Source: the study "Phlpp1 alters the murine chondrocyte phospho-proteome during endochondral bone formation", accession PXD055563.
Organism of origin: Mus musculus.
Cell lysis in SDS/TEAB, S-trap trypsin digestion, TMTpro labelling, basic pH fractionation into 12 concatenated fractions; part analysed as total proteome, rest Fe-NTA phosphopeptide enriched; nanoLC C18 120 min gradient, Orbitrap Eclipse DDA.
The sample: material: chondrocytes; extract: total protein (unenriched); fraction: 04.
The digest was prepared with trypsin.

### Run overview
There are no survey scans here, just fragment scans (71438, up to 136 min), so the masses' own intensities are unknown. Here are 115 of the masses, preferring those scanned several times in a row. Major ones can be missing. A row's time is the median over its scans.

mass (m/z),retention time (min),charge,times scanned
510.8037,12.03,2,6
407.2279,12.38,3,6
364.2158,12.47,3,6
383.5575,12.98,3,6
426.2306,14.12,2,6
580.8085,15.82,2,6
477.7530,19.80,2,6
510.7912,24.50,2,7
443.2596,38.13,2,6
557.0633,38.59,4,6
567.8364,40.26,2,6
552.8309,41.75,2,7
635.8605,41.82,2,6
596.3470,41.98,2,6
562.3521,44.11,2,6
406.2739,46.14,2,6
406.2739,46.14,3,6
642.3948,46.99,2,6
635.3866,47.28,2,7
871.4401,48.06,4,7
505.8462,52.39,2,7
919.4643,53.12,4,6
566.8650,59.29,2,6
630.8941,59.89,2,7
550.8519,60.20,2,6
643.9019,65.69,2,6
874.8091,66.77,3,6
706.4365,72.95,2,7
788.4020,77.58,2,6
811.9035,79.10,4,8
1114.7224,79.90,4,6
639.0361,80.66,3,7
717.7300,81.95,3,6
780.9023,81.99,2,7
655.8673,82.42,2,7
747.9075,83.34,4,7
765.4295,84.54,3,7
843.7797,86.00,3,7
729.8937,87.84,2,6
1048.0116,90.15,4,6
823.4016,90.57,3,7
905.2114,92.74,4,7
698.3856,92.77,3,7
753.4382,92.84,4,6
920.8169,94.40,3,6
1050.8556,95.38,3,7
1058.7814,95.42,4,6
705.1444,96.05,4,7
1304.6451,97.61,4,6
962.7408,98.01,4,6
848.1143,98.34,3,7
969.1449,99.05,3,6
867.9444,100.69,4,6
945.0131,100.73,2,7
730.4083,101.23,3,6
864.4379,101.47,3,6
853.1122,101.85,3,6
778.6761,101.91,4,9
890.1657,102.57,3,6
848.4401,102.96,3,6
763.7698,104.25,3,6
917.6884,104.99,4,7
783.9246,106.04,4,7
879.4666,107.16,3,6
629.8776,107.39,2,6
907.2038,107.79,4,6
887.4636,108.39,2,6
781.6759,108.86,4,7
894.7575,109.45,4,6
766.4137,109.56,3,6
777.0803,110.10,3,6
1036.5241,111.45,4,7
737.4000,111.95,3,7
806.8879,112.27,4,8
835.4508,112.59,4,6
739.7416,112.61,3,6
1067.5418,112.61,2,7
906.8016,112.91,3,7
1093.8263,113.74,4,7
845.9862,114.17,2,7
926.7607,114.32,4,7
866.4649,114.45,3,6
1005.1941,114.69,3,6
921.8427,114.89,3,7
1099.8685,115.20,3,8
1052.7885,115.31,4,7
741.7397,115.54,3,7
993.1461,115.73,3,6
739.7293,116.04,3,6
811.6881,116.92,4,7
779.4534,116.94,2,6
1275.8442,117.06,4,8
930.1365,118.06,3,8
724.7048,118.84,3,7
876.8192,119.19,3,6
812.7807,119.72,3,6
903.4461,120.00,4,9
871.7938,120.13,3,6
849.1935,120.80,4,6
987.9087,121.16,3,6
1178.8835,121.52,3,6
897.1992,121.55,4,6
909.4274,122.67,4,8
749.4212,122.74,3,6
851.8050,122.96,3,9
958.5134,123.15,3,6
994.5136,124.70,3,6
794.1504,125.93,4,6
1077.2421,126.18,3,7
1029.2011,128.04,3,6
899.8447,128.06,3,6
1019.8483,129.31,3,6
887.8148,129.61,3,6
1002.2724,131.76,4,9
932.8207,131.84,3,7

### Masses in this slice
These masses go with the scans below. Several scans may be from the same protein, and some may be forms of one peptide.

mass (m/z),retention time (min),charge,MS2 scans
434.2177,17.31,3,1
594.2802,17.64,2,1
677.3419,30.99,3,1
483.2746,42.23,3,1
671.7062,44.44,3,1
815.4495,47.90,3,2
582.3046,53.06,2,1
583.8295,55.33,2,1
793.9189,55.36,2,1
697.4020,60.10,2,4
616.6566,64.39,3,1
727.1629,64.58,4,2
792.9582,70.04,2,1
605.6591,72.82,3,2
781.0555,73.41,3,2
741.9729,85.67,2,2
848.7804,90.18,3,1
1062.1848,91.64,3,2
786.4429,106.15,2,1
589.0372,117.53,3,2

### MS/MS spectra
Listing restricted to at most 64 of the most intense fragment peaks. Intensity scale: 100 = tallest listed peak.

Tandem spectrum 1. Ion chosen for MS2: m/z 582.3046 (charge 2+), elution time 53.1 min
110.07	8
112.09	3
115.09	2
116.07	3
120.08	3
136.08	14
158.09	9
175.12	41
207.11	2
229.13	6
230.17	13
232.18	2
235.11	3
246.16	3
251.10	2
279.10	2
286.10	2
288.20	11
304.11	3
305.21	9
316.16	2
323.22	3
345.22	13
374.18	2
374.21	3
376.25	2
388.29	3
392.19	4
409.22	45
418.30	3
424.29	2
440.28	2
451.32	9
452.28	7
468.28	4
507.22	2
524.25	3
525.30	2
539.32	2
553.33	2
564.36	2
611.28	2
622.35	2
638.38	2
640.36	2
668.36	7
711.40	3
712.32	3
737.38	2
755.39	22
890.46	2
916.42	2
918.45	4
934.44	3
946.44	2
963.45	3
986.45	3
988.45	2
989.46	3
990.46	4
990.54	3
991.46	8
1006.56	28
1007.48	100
ID: [TMTpro]-FTSDYAR (99%)
Matched peaks:
175.12 → y1
246.16 → y2
409.22 → y3
524.25 → y4
611.28 → y5
712.32 → y6
452.28 → b1
553.33 → b2
640.36 → b3
755.39 → b4
918.45 → b5
158.09 → y1-NH3
229.13 → y2-NH3
392.19 → y3-NH3
507.22 → y4-NH3
622.35 → b3-H2O
737.38 → b4-H2O
424.29 → a1
890.46 → a5
286.10 → internal TSD-H2O
304.11 → internal TSD
112.09 → immonium R-NH3
120.08 → immonium F
136.08 → immonium Y
305.21 → cleaved tag

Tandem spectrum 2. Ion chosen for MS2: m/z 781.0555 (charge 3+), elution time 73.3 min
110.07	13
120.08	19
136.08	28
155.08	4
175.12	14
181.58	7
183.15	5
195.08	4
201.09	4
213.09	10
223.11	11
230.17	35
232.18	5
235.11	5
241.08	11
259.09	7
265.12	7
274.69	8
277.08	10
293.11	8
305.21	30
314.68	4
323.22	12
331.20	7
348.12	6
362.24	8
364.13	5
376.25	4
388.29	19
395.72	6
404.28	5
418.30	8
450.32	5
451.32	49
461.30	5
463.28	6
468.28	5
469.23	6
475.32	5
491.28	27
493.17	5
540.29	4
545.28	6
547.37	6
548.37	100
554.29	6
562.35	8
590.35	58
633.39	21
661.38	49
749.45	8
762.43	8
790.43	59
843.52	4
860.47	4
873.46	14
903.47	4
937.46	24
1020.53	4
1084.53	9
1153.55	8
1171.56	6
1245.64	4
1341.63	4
ID: [TMTpro]-GEVAEM[Oxidation]FSYEESNPK[TMTpro] (99%)
Matched peaks:
451.32 → y1
548.37 → y2
274.69 → y2^2+
749.45 → y4
362.24 → b1
491.28 → b2
590.35 → b3
661.38 → b4
790.43 → b5
937.46 → b6
1084.53 → b7
1171.56 → b8
873.46 → b6-CH4SO
1020.53 → b7-CH4SO
1153.55 → b8-H2O
463.28 → a2
562.35 → a3
633.39 → a4
762.43 → a5
201.09 → internal AE
235.11 → internal FS
241.08 → internal EE-H2O
259.09 → internal EE
265.12 → internal YE-CO
277.08 → internal EM[Oxidation]
293.11 → internal YE
348.12 → internal AEM[Oxidation]
120.08 → immonium F
136.08 → immonium Y
305.21 → cleaved tag

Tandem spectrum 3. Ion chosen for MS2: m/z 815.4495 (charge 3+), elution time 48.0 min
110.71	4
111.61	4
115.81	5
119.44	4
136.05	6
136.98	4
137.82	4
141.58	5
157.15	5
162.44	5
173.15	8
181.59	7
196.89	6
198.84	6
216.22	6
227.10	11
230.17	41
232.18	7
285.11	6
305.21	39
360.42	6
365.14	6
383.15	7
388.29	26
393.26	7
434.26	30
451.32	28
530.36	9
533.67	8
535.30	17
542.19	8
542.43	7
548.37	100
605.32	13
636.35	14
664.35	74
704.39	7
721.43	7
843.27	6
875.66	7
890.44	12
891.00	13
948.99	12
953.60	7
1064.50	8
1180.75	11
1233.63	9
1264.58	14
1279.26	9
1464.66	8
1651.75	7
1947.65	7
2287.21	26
ID: [TMTpro]-ETEPESSAEAEK[TMTpro]PK[TMTpro] (99%)
Matched peaks:
451.32 → y1
548.37 → y2
1180.75 → y5
891.00 → y11^2+
434.26 → b1
535.30 → b2
664.35 → b3
890.44 → b5
1064.50 → b7
1264.58 → b9
1464.66 → b11
948.99 → b12^2+
530.36 → y2-H2O
636.35 → a3
227.10 → internal EP
305.21 → cleaved tag

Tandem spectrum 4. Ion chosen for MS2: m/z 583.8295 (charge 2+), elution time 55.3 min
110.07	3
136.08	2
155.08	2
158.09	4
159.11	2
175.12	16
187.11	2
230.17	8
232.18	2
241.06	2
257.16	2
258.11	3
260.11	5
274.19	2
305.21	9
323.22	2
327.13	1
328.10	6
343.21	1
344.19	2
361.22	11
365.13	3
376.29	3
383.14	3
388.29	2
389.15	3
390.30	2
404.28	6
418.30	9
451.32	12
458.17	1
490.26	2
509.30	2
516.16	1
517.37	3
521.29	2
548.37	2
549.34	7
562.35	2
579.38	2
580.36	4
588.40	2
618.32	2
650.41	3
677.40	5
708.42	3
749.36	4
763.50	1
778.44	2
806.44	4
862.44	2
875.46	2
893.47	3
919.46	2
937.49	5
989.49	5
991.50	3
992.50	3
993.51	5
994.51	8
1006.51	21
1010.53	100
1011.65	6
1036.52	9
ID: [TMTpro]-LMQESVR (99%)
Matched peaks:
175.12 → y1
274.19 → y2
361.22 → y3
490.26 → y4
618.32 → y5
749.36 → y6
418.30 → b1
549.34 → b2
677.40 → b3
806.44 → b4
893.47 → b5
158.09 → y1-NH3
257.16 → y2-NH3
343.21 → y3-H2O
344.19 → y3-NH3
875.46 → b5-H2O
390.30 → a1
778.44 → a4
389.15 → internal MQE
305.21 → cleaved tag

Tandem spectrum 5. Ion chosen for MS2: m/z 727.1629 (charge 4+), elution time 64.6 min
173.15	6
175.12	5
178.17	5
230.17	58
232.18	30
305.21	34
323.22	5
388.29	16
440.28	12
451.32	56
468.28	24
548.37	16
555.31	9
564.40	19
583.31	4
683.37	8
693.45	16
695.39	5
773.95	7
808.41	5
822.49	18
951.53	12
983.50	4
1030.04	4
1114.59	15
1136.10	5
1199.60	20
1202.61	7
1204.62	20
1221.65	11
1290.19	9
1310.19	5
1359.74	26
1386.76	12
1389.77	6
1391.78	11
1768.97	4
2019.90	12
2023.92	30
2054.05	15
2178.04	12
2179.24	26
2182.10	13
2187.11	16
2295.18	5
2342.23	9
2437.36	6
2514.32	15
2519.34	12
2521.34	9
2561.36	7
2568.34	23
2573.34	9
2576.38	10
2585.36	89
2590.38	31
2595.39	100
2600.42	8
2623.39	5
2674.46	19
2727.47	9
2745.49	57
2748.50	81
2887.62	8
ID: [TMTpro]-YSQK[TMTpro]EDK[TMTpro]YEEEIK[TMTpro] (99%)
Matched peaks:
451.32 → y1
564.40 → y2
693.45 → y3
822.49 → y4
951.53 → y5
1114.59 → y6
773.95 → y7^2+
468.28 → b1
555.31 → b2
683.37 → b3
1359.74 → b6
695.39 → b9^3+
2342.23 → b11
440.28 → a1
305.21 → cleaved tag

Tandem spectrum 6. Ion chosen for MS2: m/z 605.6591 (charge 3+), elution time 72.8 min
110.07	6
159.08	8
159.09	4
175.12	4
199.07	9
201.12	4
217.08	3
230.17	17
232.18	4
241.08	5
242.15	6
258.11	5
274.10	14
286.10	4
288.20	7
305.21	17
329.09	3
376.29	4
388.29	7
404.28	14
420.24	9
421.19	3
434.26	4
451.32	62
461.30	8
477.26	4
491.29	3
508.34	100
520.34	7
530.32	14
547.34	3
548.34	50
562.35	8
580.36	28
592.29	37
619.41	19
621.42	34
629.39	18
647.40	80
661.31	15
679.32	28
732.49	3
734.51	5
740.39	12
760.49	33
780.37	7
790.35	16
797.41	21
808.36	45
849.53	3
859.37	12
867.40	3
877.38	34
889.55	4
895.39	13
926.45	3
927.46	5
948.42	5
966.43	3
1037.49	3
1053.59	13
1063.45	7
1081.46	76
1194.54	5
ID: [TMTpro]-DGDSESADLLGK[TMTpro] (99%)
Matched peaks:
451.32 → y1
508.34 → y2
621.42 → y3
734.51 → y4
849.53 → y5
420.24 → b1
477.26 → b2
592.29 → b3
679.32 → b4
808.36 → b5
895.39 → b6
966.43 → b7
1081.46 → b8
1194.54 → b9
661.31 → b4-H2O
790.35 → b5-H2O
877.38 → b6-H2O
948.42 → b7-H2O
1063.45 → b8-H2O
780.37 → a5
867.40 → a6
159.08 → internal SA
199.07 → internal SE-H2O
217.08 → internal SE
274.10 → internal SAD
305.21 → cleaved tag
Probable second peptide in the scan: [TMTpro]-VGSVLQEGC[Carbamidomethyl]EK[TMTpro] (3+, m/z 605.34): b2 461.30, b3 548.34, y2 580.36, b4 647.40, y3 740.39, b5 760.49, y4 797.41, y5 926.45

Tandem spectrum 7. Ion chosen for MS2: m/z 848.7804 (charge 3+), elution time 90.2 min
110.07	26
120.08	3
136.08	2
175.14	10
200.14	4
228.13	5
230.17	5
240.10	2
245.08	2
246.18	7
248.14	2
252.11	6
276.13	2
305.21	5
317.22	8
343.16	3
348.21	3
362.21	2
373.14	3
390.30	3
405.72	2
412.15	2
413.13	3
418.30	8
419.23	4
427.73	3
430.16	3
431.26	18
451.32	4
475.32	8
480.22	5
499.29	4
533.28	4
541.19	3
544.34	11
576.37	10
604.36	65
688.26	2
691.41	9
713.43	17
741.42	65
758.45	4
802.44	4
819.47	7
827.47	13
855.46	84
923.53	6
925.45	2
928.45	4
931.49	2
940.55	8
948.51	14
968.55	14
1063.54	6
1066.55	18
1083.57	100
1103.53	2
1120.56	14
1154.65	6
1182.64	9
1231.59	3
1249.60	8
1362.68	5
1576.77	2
ID: no peptide assigned

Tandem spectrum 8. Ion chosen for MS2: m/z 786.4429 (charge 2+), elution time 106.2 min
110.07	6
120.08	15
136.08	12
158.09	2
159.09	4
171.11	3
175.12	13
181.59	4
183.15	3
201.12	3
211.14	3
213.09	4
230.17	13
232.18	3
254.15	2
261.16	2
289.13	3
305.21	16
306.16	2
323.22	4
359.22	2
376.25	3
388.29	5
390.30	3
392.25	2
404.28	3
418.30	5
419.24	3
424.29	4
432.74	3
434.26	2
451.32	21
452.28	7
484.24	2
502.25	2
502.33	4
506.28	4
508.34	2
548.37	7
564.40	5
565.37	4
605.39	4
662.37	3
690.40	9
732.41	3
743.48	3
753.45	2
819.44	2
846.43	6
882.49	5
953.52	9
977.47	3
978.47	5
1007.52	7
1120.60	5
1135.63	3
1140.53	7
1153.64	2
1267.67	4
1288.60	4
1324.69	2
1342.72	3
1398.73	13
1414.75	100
ID: [TMTpro]-FLSTEAISIMR (99%)
Matched peaks:
175.12 → y1
306.16 → y2
419.24 → y3
506.28 → y4
690.40 → y6
819.44 → y7
1007.52 → y9
1120.60 → y10
452.28 → b1
565.37 → b2
753.45 → b4
882.49 → b5
953.52 → b6
1153.64 → b8
158.09 → y1-NH3
289.13 → y2-NH3
1135.63 → b8-H2O
424.29 → a1
120.08 → immonium F
305.21 → cleaved tag

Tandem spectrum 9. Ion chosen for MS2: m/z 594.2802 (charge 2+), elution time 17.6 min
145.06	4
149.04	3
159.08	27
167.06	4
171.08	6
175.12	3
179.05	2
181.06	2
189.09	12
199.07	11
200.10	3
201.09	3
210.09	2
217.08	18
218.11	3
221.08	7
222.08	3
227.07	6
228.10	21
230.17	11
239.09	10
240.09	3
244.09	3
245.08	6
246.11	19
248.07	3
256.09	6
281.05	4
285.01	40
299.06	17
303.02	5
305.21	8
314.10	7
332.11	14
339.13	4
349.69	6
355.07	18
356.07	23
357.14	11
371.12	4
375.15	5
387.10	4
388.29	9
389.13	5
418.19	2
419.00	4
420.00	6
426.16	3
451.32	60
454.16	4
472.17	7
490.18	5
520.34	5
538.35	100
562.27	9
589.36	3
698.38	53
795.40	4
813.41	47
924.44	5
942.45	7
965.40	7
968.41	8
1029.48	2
ID: TGSEDC[Carbamidomethyl]SK[TMTpro] (99%)
Matched peaks:
451.32 → y1
538.35 → y2
698.38 → y3
813.41 → y4
942.45 → y5
1029.48 → y6
159.08 → b2
246.11 → b3
375.15 → b4
490.18 → b5
520.34 → y2-H2O
795.40 → y4-H2O
924.44 → y5-H2O
228.10 → b3-H2O
357.14 → b4-H2O
472.17 → b5-H2O
218.11 → a3
145.06 → internal GS
189.09 → internal SE-CO
199.07 → internal SE-H2O
217.08 → internal SE
227.07 → internal ED-H2O
245.08 → internal ED
248.07 → internal C[Carbamidomethyl]S
314.10 → internal SED-H2O
332.11 → internal SED
389.13 → internal GSED
305.21 → cleaved tag

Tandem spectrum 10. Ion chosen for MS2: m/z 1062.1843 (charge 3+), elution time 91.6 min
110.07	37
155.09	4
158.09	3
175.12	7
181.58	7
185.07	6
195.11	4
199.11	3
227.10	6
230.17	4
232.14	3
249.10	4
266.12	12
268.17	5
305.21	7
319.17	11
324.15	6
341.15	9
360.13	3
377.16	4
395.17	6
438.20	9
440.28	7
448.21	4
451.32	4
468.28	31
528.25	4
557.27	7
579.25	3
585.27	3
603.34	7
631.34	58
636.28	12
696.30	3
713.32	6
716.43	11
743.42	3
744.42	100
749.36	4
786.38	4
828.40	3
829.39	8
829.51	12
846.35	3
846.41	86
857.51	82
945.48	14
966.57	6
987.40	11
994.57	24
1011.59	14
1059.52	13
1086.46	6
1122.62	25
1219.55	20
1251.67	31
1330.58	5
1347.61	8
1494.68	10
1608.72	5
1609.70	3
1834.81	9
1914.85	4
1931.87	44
ID: [TMTpro]-YYLIHQEPPENFQC[Carbamidomethyl]NVPLGMESGR isolated at M+2 (99%)
Matched peaks:
175.12 → y1
232.14 → y2
319.17 → y3
448.21 → y4
579.25 → y5
636.28 → y6
749.36 → y7
846.41 → y8
945.48 → y9
1059.52 → y10
1219.55 → y11
1347.61 → y12
1494.68 → y13
1608.72 → y14
1834.81 → y16
1931.87 → y17
468.28 → b1
631.34 → b2
744.42 → b3
857.51 → b4
994.57 → b5
1122.62 → b6
1251.67 → b7
158.09 → y1-NH3
828.40 → y8-H2O
829.39 → y8-NH3
1330.58 → y12-NH3
1914.85 → y17-NH3
440.28 → a1
603.34 → a2
716.43 → a3
829.51 → a4
966.57 → a5
195.11 → internal PP
199.11 → internal EP-CO
227.10 → internal EP
266.12 → internal HQ
268.17 → internal PLG
324.15 → internal EPP
341.15 → internal PEN
377.16 → internal HQE-H2O
395.17 → internal HQE
438.20 → internal PPEN
528.25 → internal PLGME
585.27 → internal PPENF
713.32 → internal PPENFQ
110.07 → immonium H
305.21 → cleaved tag

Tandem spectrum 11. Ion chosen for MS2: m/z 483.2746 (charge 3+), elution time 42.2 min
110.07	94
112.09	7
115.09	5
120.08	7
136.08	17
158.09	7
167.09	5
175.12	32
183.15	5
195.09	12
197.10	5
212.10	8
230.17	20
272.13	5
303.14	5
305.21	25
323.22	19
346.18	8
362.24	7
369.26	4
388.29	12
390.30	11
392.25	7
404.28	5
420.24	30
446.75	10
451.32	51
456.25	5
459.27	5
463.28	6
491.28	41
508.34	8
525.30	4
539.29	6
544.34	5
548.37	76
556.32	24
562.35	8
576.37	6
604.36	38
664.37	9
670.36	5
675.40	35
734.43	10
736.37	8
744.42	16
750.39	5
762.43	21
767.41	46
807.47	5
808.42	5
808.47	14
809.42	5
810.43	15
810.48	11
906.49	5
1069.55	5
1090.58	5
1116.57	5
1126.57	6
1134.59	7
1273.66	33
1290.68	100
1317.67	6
ID: [TMTpro]-GYRPNPLGNR (99%)
Matched peaks:
175.12 → y1
346.18 → y3
459.27 → y4
556.32 → y5
670.36 → y6
767.41 → y7
362.24 → b1
525.30 → b2
446.75 → b5^2+
158.09 → y1-NH3
272.13 → y2-NH3
539.29 → y5-NH3
750.39 → y7-NH3
906.49 → y8-NH3
1069.55 → y9-NH3
664.37 → b3-NH3
112.09 → immonium R-NH3
136.08 → immonium Y
305.21 → cleaved tag

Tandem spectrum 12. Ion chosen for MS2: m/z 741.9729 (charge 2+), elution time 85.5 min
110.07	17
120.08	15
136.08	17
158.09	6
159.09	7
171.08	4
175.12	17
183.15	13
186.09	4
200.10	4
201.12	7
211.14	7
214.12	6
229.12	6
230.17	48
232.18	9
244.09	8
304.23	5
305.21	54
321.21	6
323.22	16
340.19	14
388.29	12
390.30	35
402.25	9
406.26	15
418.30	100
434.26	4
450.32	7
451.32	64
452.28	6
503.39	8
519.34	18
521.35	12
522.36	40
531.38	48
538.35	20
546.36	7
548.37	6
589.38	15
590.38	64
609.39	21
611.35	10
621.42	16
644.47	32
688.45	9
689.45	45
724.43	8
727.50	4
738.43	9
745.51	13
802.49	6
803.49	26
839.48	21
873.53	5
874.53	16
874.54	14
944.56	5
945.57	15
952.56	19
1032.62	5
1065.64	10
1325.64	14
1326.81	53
ID: [TMTpro]-LILTEASK[TMTpro] (99%)
Matched peaks:
451.32 → y1
538.35 → y2
609.39 → y3
738.43 → y4
839.48 → y5
952.56 → y6
1065.64 → y7
418.30 → b1
531.38 → b2
644.47 → b3
745.51 → b4
1032.62 → b7
727.50 → b4-H2O
390.30 → a1
503.39 → a2
305.21 → cleaved tag

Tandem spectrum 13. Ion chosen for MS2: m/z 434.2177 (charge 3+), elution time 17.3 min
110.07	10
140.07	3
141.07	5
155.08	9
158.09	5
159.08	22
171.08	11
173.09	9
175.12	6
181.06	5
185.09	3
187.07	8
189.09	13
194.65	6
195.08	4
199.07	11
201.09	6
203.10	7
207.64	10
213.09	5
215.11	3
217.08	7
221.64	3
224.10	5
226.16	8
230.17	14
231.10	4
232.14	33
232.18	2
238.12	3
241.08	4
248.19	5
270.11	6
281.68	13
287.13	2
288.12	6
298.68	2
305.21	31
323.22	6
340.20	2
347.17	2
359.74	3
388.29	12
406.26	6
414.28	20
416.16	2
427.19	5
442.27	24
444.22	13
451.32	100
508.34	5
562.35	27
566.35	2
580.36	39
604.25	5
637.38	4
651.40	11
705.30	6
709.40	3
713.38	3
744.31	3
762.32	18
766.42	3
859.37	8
ID: [TMTpro]-HPGTC[Carbamidomethyl]PDGR (99%)
Matched peaks:
175.12 → y1
232.14 → y2
347.17 → y3
444.22 → y4
604.25 → y5
705.30 → y6
762.32 → y7
859.37 → y8
442.27 → b1
221.64 → b1^2+
298.68 → b3^2+
158.09 → y1-NH3
215.11 → y2-NH3
427.19 → y4-NH3
744.31 → y7-H2O
340.20 → b4-H2O^2+
414.28 → a1
270.11 → internal PDG
416.16 → internal PGTC[Carbamidomethyl]
110.07 → immonium H
305.21 → cleaved tag

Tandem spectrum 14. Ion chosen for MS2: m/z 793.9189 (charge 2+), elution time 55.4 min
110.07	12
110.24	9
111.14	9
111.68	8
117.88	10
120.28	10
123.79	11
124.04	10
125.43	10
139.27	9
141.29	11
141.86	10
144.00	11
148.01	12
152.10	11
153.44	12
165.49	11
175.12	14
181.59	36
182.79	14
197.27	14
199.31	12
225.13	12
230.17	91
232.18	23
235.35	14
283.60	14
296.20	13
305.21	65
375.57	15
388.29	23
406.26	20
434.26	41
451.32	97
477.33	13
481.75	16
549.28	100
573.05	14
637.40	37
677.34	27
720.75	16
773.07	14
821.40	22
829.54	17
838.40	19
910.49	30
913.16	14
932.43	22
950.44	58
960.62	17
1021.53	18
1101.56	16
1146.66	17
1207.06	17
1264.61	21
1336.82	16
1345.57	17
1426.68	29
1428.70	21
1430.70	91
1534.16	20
ID: [TMTpro]-EDQGSEWK[TMTpro] (99%)
Matched peaks:
451.32 → y1
637.40 → y2
910.49 → y5
434.26 → b1
549.28 → b2
677.34 → b3
821.40 → b5
950.44 → b6
1021.53 → y6-NH3
932.43 → b6-H2O
406.26 → a1
305.21 → cleaved tag

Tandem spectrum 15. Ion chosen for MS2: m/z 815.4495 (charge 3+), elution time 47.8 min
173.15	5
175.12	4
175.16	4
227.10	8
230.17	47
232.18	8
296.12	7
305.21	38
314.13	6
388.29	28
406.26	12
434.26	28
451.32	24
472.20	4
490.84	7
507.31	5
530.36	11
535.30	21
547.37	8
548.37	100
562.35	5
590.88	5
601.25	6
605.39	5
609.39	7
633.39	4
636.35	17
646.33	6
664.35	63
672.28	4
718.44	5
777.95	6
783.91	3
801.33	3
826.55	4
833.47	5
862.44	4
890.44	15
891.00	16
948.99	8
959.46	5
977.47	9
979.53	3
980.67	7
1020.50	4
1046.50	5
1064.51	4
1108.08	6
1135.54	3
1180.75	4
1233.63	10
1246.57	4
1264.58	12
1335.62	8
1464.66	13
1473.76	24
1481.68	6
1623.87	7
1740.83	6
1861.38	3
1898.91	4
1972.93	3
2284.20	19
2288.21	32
The same precursor as scan 3 and at about the same time. The peaks in common include that scan's b7, b9, b11, b12^2+, y1, y2, y5 and y11^2+.
ID: [TMTpro]-ETEPESSAEAEK[TMTpro]PK[TMTpro] (99%)
Matched peaks:
451.32 → y1
548.37 → y2
980.67 → y3
490.84 → y3^2+
1180.75 → y5
590.88 → y5^2+
777.95 → y9^2+
891.00 → y11^2+
434.26 → b1
535.30 → b2
664.35 → b3
890.44 → b5
977.47 → b6
1064.51 → b7
1135.54 → b8
1264.58 → b9
1335.62 → b10
1464.66 → b11
948.99 → b12^2+
530.36 → y2-H2O
833.47 → y10-H2O^2+
646.33 → b3-H2O
959.46 → b6-H2O
1046.50 → b7-H2O
1246.57 → b9-H2O
406.26 → a1
507.31 → a2
636.35 → a3
862.44 → a5
227.10 → internal EP
296.12 → internal PES-H2O
314.13 → internal PES
472.20 → internal PESSA
562.35 → internal EK[TMTpro]
601.25 → internal PESSAE
633.39 → internal AEK[TMTpro]
305.21 → cleaved tag

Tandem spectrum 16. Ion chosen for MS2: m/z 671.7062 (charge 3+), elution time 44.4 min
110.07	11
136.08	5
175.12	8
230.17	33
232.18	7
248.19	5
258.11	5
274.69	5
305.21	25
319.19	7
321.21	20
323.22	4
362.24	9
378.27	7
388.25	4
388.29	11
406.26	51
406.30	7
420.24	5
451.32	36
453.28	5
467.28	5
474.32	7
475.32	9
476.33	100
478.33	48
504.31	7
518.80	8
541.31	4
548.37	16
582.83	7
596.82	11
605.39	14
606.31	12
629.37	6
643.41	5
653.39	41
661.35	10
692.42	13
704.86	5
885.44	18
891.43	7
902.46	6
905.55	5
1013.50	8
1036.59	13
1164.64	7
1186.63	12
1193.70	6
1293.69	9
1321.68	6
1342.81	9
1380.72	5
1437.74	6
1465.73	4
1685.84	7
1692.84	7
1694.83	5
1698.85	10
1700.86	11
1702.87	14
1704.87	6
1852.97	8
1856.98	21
ID: [TMTpro]-RQGISSMQESGPK[TMTpro] (99%)
Matched peaks:
451.32 → y1
548.37 → y2
274.69 → y2^2+
605.39 → y3
692.42 → y4
467.28 → b6^2+
596.82 → b8^2+
1321.68 → b9
661.35 → b9^2+
704.86 → b10^2+
1465.73 → b11
629.37 → b3-NH3
1293.69 → a9
1437.74 → a11
305.21 → cleaved tag

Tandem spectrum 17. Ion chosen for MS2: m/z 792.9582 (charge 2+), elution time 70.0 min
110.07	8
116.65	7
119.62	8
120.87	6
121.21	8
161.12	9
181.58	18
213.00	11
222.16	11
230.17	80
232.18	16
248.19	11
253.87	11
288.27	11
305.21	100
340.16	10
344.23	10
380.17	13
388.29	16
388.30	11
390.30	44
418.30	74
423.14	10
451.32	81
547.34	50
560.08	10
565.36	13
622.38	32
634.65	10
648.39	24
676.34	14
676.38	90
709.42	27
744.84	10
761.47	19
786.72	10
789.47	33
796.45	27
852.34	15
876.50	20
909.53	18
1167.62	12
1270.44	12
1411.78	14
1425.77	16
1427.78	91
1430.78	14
ID: [TMTpro]-LEELSSGNK[TMTpro] (99%)
Matched peaks:
451.32 → y1
565.36 → y2
622.38 → y3
709.42 → y4
796.45 → y5
909.53 → y6
1167.62 → y8
418.30 → b1
547.34 → b2
676.38 → b3
789.47 → b4
876.50 → b5
390.30 → a1
648.39 → a3
761.47 → a4
305.21 → cleaved tag

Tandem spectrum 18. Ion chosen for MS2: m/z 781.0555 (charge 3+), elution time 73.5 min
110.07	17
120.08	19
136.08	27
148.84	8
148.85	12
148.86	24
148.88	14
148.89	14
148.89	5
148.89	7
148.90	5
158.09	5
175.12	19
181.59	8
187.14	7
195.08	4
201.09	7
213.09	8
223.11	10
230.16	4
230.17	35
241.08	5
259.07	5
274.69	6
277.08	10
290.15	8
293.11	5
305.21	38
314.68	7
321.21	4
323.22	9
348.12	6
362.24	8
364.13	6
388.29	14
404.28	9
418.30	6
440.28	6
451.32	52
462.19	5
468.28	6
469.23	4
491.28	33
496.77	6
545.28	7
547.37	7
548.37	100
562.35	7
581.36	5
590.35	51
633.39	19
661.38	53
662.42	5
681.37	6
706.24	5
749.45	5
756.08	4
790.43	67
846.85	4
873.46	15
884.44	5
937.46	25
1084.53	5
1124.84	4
The same precursor as scan 2 and at about the same time. The peaks in common include scan 2's b4, b5, b6, b7, y1, y2, y2^2+ and y4.
ID: [TMTpro]-GEVAEM[Oxidation]FSYEESNPK[TMTpro] (99%)
Matched peaks:
451.32 → y1
548.37 → y2
274.69 → y2^2+
662.42 → y3
749.45 → y4
362.24 → b1
491.28 → b2
590.35 → b3
661.38 → b4
790.43 → b5
937.46 → b6
1084.53 → b7
873.46 → b6-CH4SO
562.35 → a3
633.39 → a4
201.09 → internal AE
259.07 → internal EM[Oxidation]-H2O
277.08 → internal EM[Oxidation]
293.11 → internal YE
348.12 → internal AEM[Oxidation]
120.08 → immonium F
136.08 → immonium Y
305.21 → cleaved tag

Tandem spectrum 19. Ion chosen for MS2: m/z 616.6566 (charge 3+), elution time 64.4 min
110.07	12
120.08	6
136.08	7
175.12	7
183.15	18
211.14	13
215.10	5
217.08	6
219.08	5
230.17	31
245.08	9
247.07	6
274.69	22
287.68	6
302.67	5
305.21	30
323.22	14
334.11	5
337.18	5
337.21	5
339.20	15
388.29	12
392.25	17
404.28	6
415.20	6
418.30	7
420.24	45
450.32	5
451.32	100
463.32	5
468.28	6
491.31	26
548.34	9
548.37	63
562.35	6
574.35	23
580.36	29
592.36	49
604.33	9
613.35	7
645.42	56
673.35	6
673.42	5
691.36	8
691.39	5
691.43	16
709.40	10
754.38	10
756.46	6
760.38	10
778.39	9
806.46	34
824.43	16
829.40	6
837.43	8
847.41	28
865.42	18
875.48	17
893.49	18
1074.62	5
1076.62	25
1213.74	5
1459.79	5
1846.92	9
ID: [TMTpro]-SVTVDSMDEEK[TMTpro] (99%)
Matched peaks:
451.32 → y1
580.36 → y2
709.40 → y3
824.43 → y4
392.25 → b1
491.31 → b2
592.36 → b3
691.43 → b4
806.46 → b5
893.49 → b6
562.35 → y2-H2O
691.39 → y3-H2O
574.35 → b3-H2O
673.42 → b4-H2O
875.48 → b6-H2O
463.32 → a2
334.11 → internal DSM
305.21 → cleaved tag
Probable second peptide in the scan: [TMTpro]-DPSSSSPLQPPK[TMTpro] (3+, m/z 616.68): y2 548.37, b3 604.33, y3 645.42, b4 691.36, b5 778.39, b6 865.42

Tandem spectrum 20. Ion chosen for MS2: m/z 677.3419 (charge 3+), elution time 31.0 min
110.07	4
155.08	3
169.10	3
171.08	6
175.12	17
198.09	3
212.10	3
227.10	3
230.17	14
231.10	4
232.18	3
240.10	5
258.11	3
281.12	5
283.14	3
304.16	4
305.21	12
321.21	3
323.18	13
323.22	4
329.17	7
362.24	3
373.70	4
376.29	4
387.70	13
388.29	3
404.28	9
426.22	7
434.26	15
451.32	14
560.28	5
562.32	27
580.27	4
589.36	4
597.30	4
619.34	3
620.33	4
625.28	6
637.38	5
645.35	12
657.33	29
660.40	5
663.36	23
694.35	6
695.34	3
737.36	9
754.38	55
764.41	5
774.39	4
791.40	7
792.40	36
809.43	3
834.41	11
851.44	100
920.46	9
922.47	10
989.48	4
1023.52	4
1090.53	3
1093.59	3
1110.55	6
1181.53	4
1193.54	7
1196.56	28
ID: [TMTpro]-EQTEQSTAPPPGQAER (99%)
Matched peaks:
175.12 → y1
304.16 → y2
560.28 → y5
657.33 → y6
329.17 → y6^2+
754.38 → y7
851.44 → y8
426.22 → y8^2+
922.47 → y9
1023.52 → y10
1110.55 → y11
434.26 → b1
562.32 → b2
663.36 → b3
792.40 → b4
920.46 → b5
737.36 → y7-NH3
834.41 → y8-NH3
645.35 → b3-H2O
774.39 → b4-H2O
989.48 → b6-H2O
1090.53 → b7-H2O
764.41 → a4
155.08 → internal PG
169.10 → internal AP
231.10 → internal TE
240.10 → internal EQ-H2O
258.11 → internal EQ
283.14 → internal PGQ
580.27 → internal PPGQAE
305.21 → cleaved tag

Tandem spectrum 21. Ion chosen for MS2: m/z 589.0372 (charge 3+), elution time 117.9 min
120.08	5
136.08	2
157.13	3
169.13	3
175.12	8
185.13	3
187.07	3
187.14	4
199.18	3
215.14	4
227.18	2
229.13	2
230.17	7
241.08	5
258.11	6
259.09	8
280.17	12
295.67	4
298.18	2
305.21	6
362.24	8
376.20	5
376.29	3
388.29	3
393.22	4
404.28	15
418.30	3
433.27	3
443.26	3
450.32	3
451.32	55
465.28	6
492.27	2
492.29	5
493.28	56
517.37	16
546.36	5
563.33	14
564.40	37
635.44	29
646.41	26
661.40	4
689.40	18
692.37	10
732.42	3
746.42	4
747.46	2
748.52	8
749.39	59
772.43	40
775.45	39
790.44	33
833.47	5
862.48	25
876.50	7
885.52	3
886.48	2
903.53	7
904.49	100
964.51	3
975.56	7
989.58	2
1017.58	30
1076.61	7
ID: [TMTpro]-VLEEELLALK[TMTpro] (99%)
Matched peaks:
451.32 → y1
564.40 → y2
635.44 → y3
748.52 → y4
404.28 → b1
517.37 → b2
646.41 → b3
775.45 → b4
904.49 → b5
1017.58 → b6
886.48 → b5-H2O
376.29 → a1
747.46 → a4
876.50 → a5
989.58 → a6
157.13 → internal LA-CO
185.13 → internal LA
199.18 → internal LL-CO
227.18 → internal LL
241.08 → internal EE-H2O
259.09 → internal EE
305.21 → cleaved tag

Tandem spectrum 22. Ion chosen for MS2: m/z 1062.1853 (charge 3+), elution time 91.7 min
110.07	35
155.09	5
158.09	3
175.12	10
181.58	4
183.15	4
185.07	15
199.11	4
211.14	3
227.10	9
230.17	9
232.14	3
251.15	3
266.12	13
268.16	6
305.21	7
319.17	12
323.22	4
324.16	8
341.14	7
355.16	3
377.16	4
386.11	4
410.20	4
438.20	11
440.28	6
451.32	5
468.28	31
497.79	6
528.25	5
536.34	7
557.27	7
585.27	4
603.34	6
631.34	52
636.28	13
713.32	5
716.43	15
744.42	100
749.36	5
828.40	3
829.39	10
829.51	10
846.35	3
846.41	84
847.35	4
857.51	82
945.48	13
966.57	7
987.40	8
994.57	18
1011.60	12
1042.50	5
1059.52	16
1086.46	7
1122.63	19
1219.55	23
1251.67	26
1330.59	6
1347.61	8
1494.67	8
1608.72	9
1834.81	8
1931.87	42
ID: [TMTpro]-YYLIHQEPPENFQC[Carbamidomethyl]NVPLGMESGR isolated at M+2 (99%)
Matched peaks:
175.12 → y1
232.14 → y2
319.17 → y3
636.28 → y6
749.36 → y7
846.41 → y8
945.48 → y9
1059.52 → y10
1219.55 → y11
1347.61 → y12
1494.67 → y13
1608.72 → y14
1834.81 → y16
1931.87 → y17
468.28 → b1
631.34 → b2
744.42 → b3
857.51 → b4
994.57 → b5
497.79 → b5^2+
1122.63 → b6
1251.67 → b7
158.09 → y1-NH3
828.40 → y8-H2O
829.39 → y8-NH3
1042.50 → y10-NH3
1330.59 → y12-NH3
440.28 → a1
603.34 → a2
716.43 → a3
829.51 → a4
966.57 → a5
183.15 → internal PL-CO
199.11 → internal EP-CO
211.14 → internal PL
227.10 → internal EP
251.15 → internal IH
266.12 → internal HQ
268.16 → internal PLG
324.16 → internal EPP
341.14 → internal PEN
355.16 → internal QEP
438.20 → internal PPEN
528.25 → internal PLGME
585.27 → internal PPENF
713.32 → internal PPENFQ
110.07 → immonium H
305.21 → cleaved tag

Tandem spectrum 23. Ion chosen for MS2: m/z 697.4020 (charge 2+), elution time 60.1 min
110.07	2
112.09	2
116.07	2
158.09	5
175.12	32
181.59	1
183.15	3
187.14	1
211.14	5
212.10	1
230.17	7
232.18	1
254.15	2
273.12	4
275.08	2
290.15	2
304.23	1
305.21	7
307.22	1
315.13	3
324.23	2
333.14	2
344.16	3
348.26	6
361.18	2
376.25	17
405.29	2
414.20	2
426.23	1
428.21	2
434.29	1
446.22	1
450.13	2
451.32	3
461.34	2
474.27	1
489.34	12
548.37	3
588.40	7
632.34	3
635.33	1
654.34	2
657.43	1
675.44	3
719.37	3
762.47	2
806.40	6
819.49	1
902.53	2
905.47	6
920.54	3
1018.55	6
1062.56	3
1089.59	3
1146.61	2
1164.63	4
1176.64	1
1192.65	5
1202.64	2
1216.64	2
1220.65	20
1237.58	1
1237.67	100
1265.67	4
ID: [TMTpro]-AIVSSGTLADR (99%)
Matched peaks:
175.12 → y1
290.15 → y2
361.18 → y3
474.27 → y4
632.34 → y6
719.37 → y7
806.40 → y8
905.47 → y9
1018.55 → y10
376.25 → b1
489.34 → b2
588.40 → b3
675.44 → b4
762.47 → b5
819.49 → b6
920.54 → b7
158.09 → y1-NH3
273.12 → y2-NH3
344.16 → y3-NH3
657.43 → b4-H2O
902.53 → b7-H2O
348.26 → a1
461.34 → a2
333.14 → internal SSGT
112.09 → immonium R-NH3
305.21 → cleaved tag

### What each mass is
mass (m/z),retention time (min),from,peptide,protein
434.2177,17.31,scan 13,[TMTpro]-HPGTC[Carbamidomethyl]PDGR,Ltbp2
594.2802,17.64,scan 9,TGSEDC[Carbamidomethyl]SK[TMTpro],Nrp2
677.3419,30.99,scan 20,[TMTpro]-EQTEQSTAPPPGQAER,Ltbp2
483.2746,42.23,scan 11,[TMTpro]-GYRPNPLGNR,Ltbp2
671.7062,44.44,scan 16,[TMTpro]-RQGISSMQESGPK[TMTpro],Gtf2e2
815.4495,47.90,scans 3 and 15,[TMTpro]-ETEPESSAEAEK[TMTpro]PK[TMTpro],Cebpz
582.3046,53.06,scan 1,[TMTpro]-FTSDYAR,Nrp2
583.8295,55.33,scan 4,[TMTpro]-LMQESVR,Dnajc11
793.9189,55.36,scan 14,[TMTpro]-EDQGSEWK[TMTpro],Nrp2
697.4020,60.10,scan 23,[TMTpro]-AIVSSGTLADR,Cebpz
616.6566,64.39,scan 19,[TMTpro]-SVTVDSMDEEK[TMTpro],Gtf2e2
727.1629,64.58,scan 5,[TMTpro]-YSQK[TMTpro]EDK[TMTpro]YEEEIK[TMTpro],Tpm1 (or a close relative)
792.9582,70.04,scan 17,[TMTpro]-LEELSSGNK[TMTpro],a variant or close relative of Cebpz
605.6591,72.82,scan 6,[TMTpro]-DGDSESADLLGK[TMTpro],Nrp2
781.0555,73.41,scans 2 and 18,[TMTpro]-GEVAEM[Oxidation]FSYEESNPK[TMTpro],Hm13
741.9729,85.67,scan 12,[TMTpro]-LILTEASK[TMTpro],Dnajc11
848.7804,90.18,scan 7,no label,-
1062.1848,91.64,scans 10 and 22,[TMTpro]-YYLIHQEPPENFQC[Carbamidomethyl]NVPLGMESGR isolated at M+2,Nrp2
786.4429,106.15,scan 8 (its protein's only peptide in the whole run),[TMTpro]-FLSTEAISIMR,Pkn2 (rests on one peptide)
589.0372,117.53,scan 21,[TMTpro]-VLEEELLALK[TMTpro],Hibch

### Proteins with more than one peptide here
- Scans 1, 6, 9, 10, 14 and 22: 5 peptides of Neuropilin-2 (Nrp2, O35375). These scans cover residues 92-103, 124-130, 144-151, 264-287 and 748-755 of its 931 residues.
- Scans 3, 15, 17 and 23: 3 peptides of CCAAT/enhancer-binding protein zeta (Cebpz, P53569) or of its close relatives.
- Scans 4 and 12: 2 peptides of DnaJ homolog subfamily C member 11 (Dnajc11, Q5U458). These scans cover residues 444-450 and 501-508 of its 559 residues.
- Scans 11, 13 and 20: 3 peptides of Latent-transforming growth factor beta-binding protein 2 (Ltbp2, O08999). These scans cover residues 742-757, 967-975 and 1114-1123 of its 1813 residues.
- Scans 16 and 19: 2 peptides of General transcription factor IIE subunit 2 (Gtf2e2, Q9D902). These scans cover residues 223-233 and 240-252 of its 292 residues.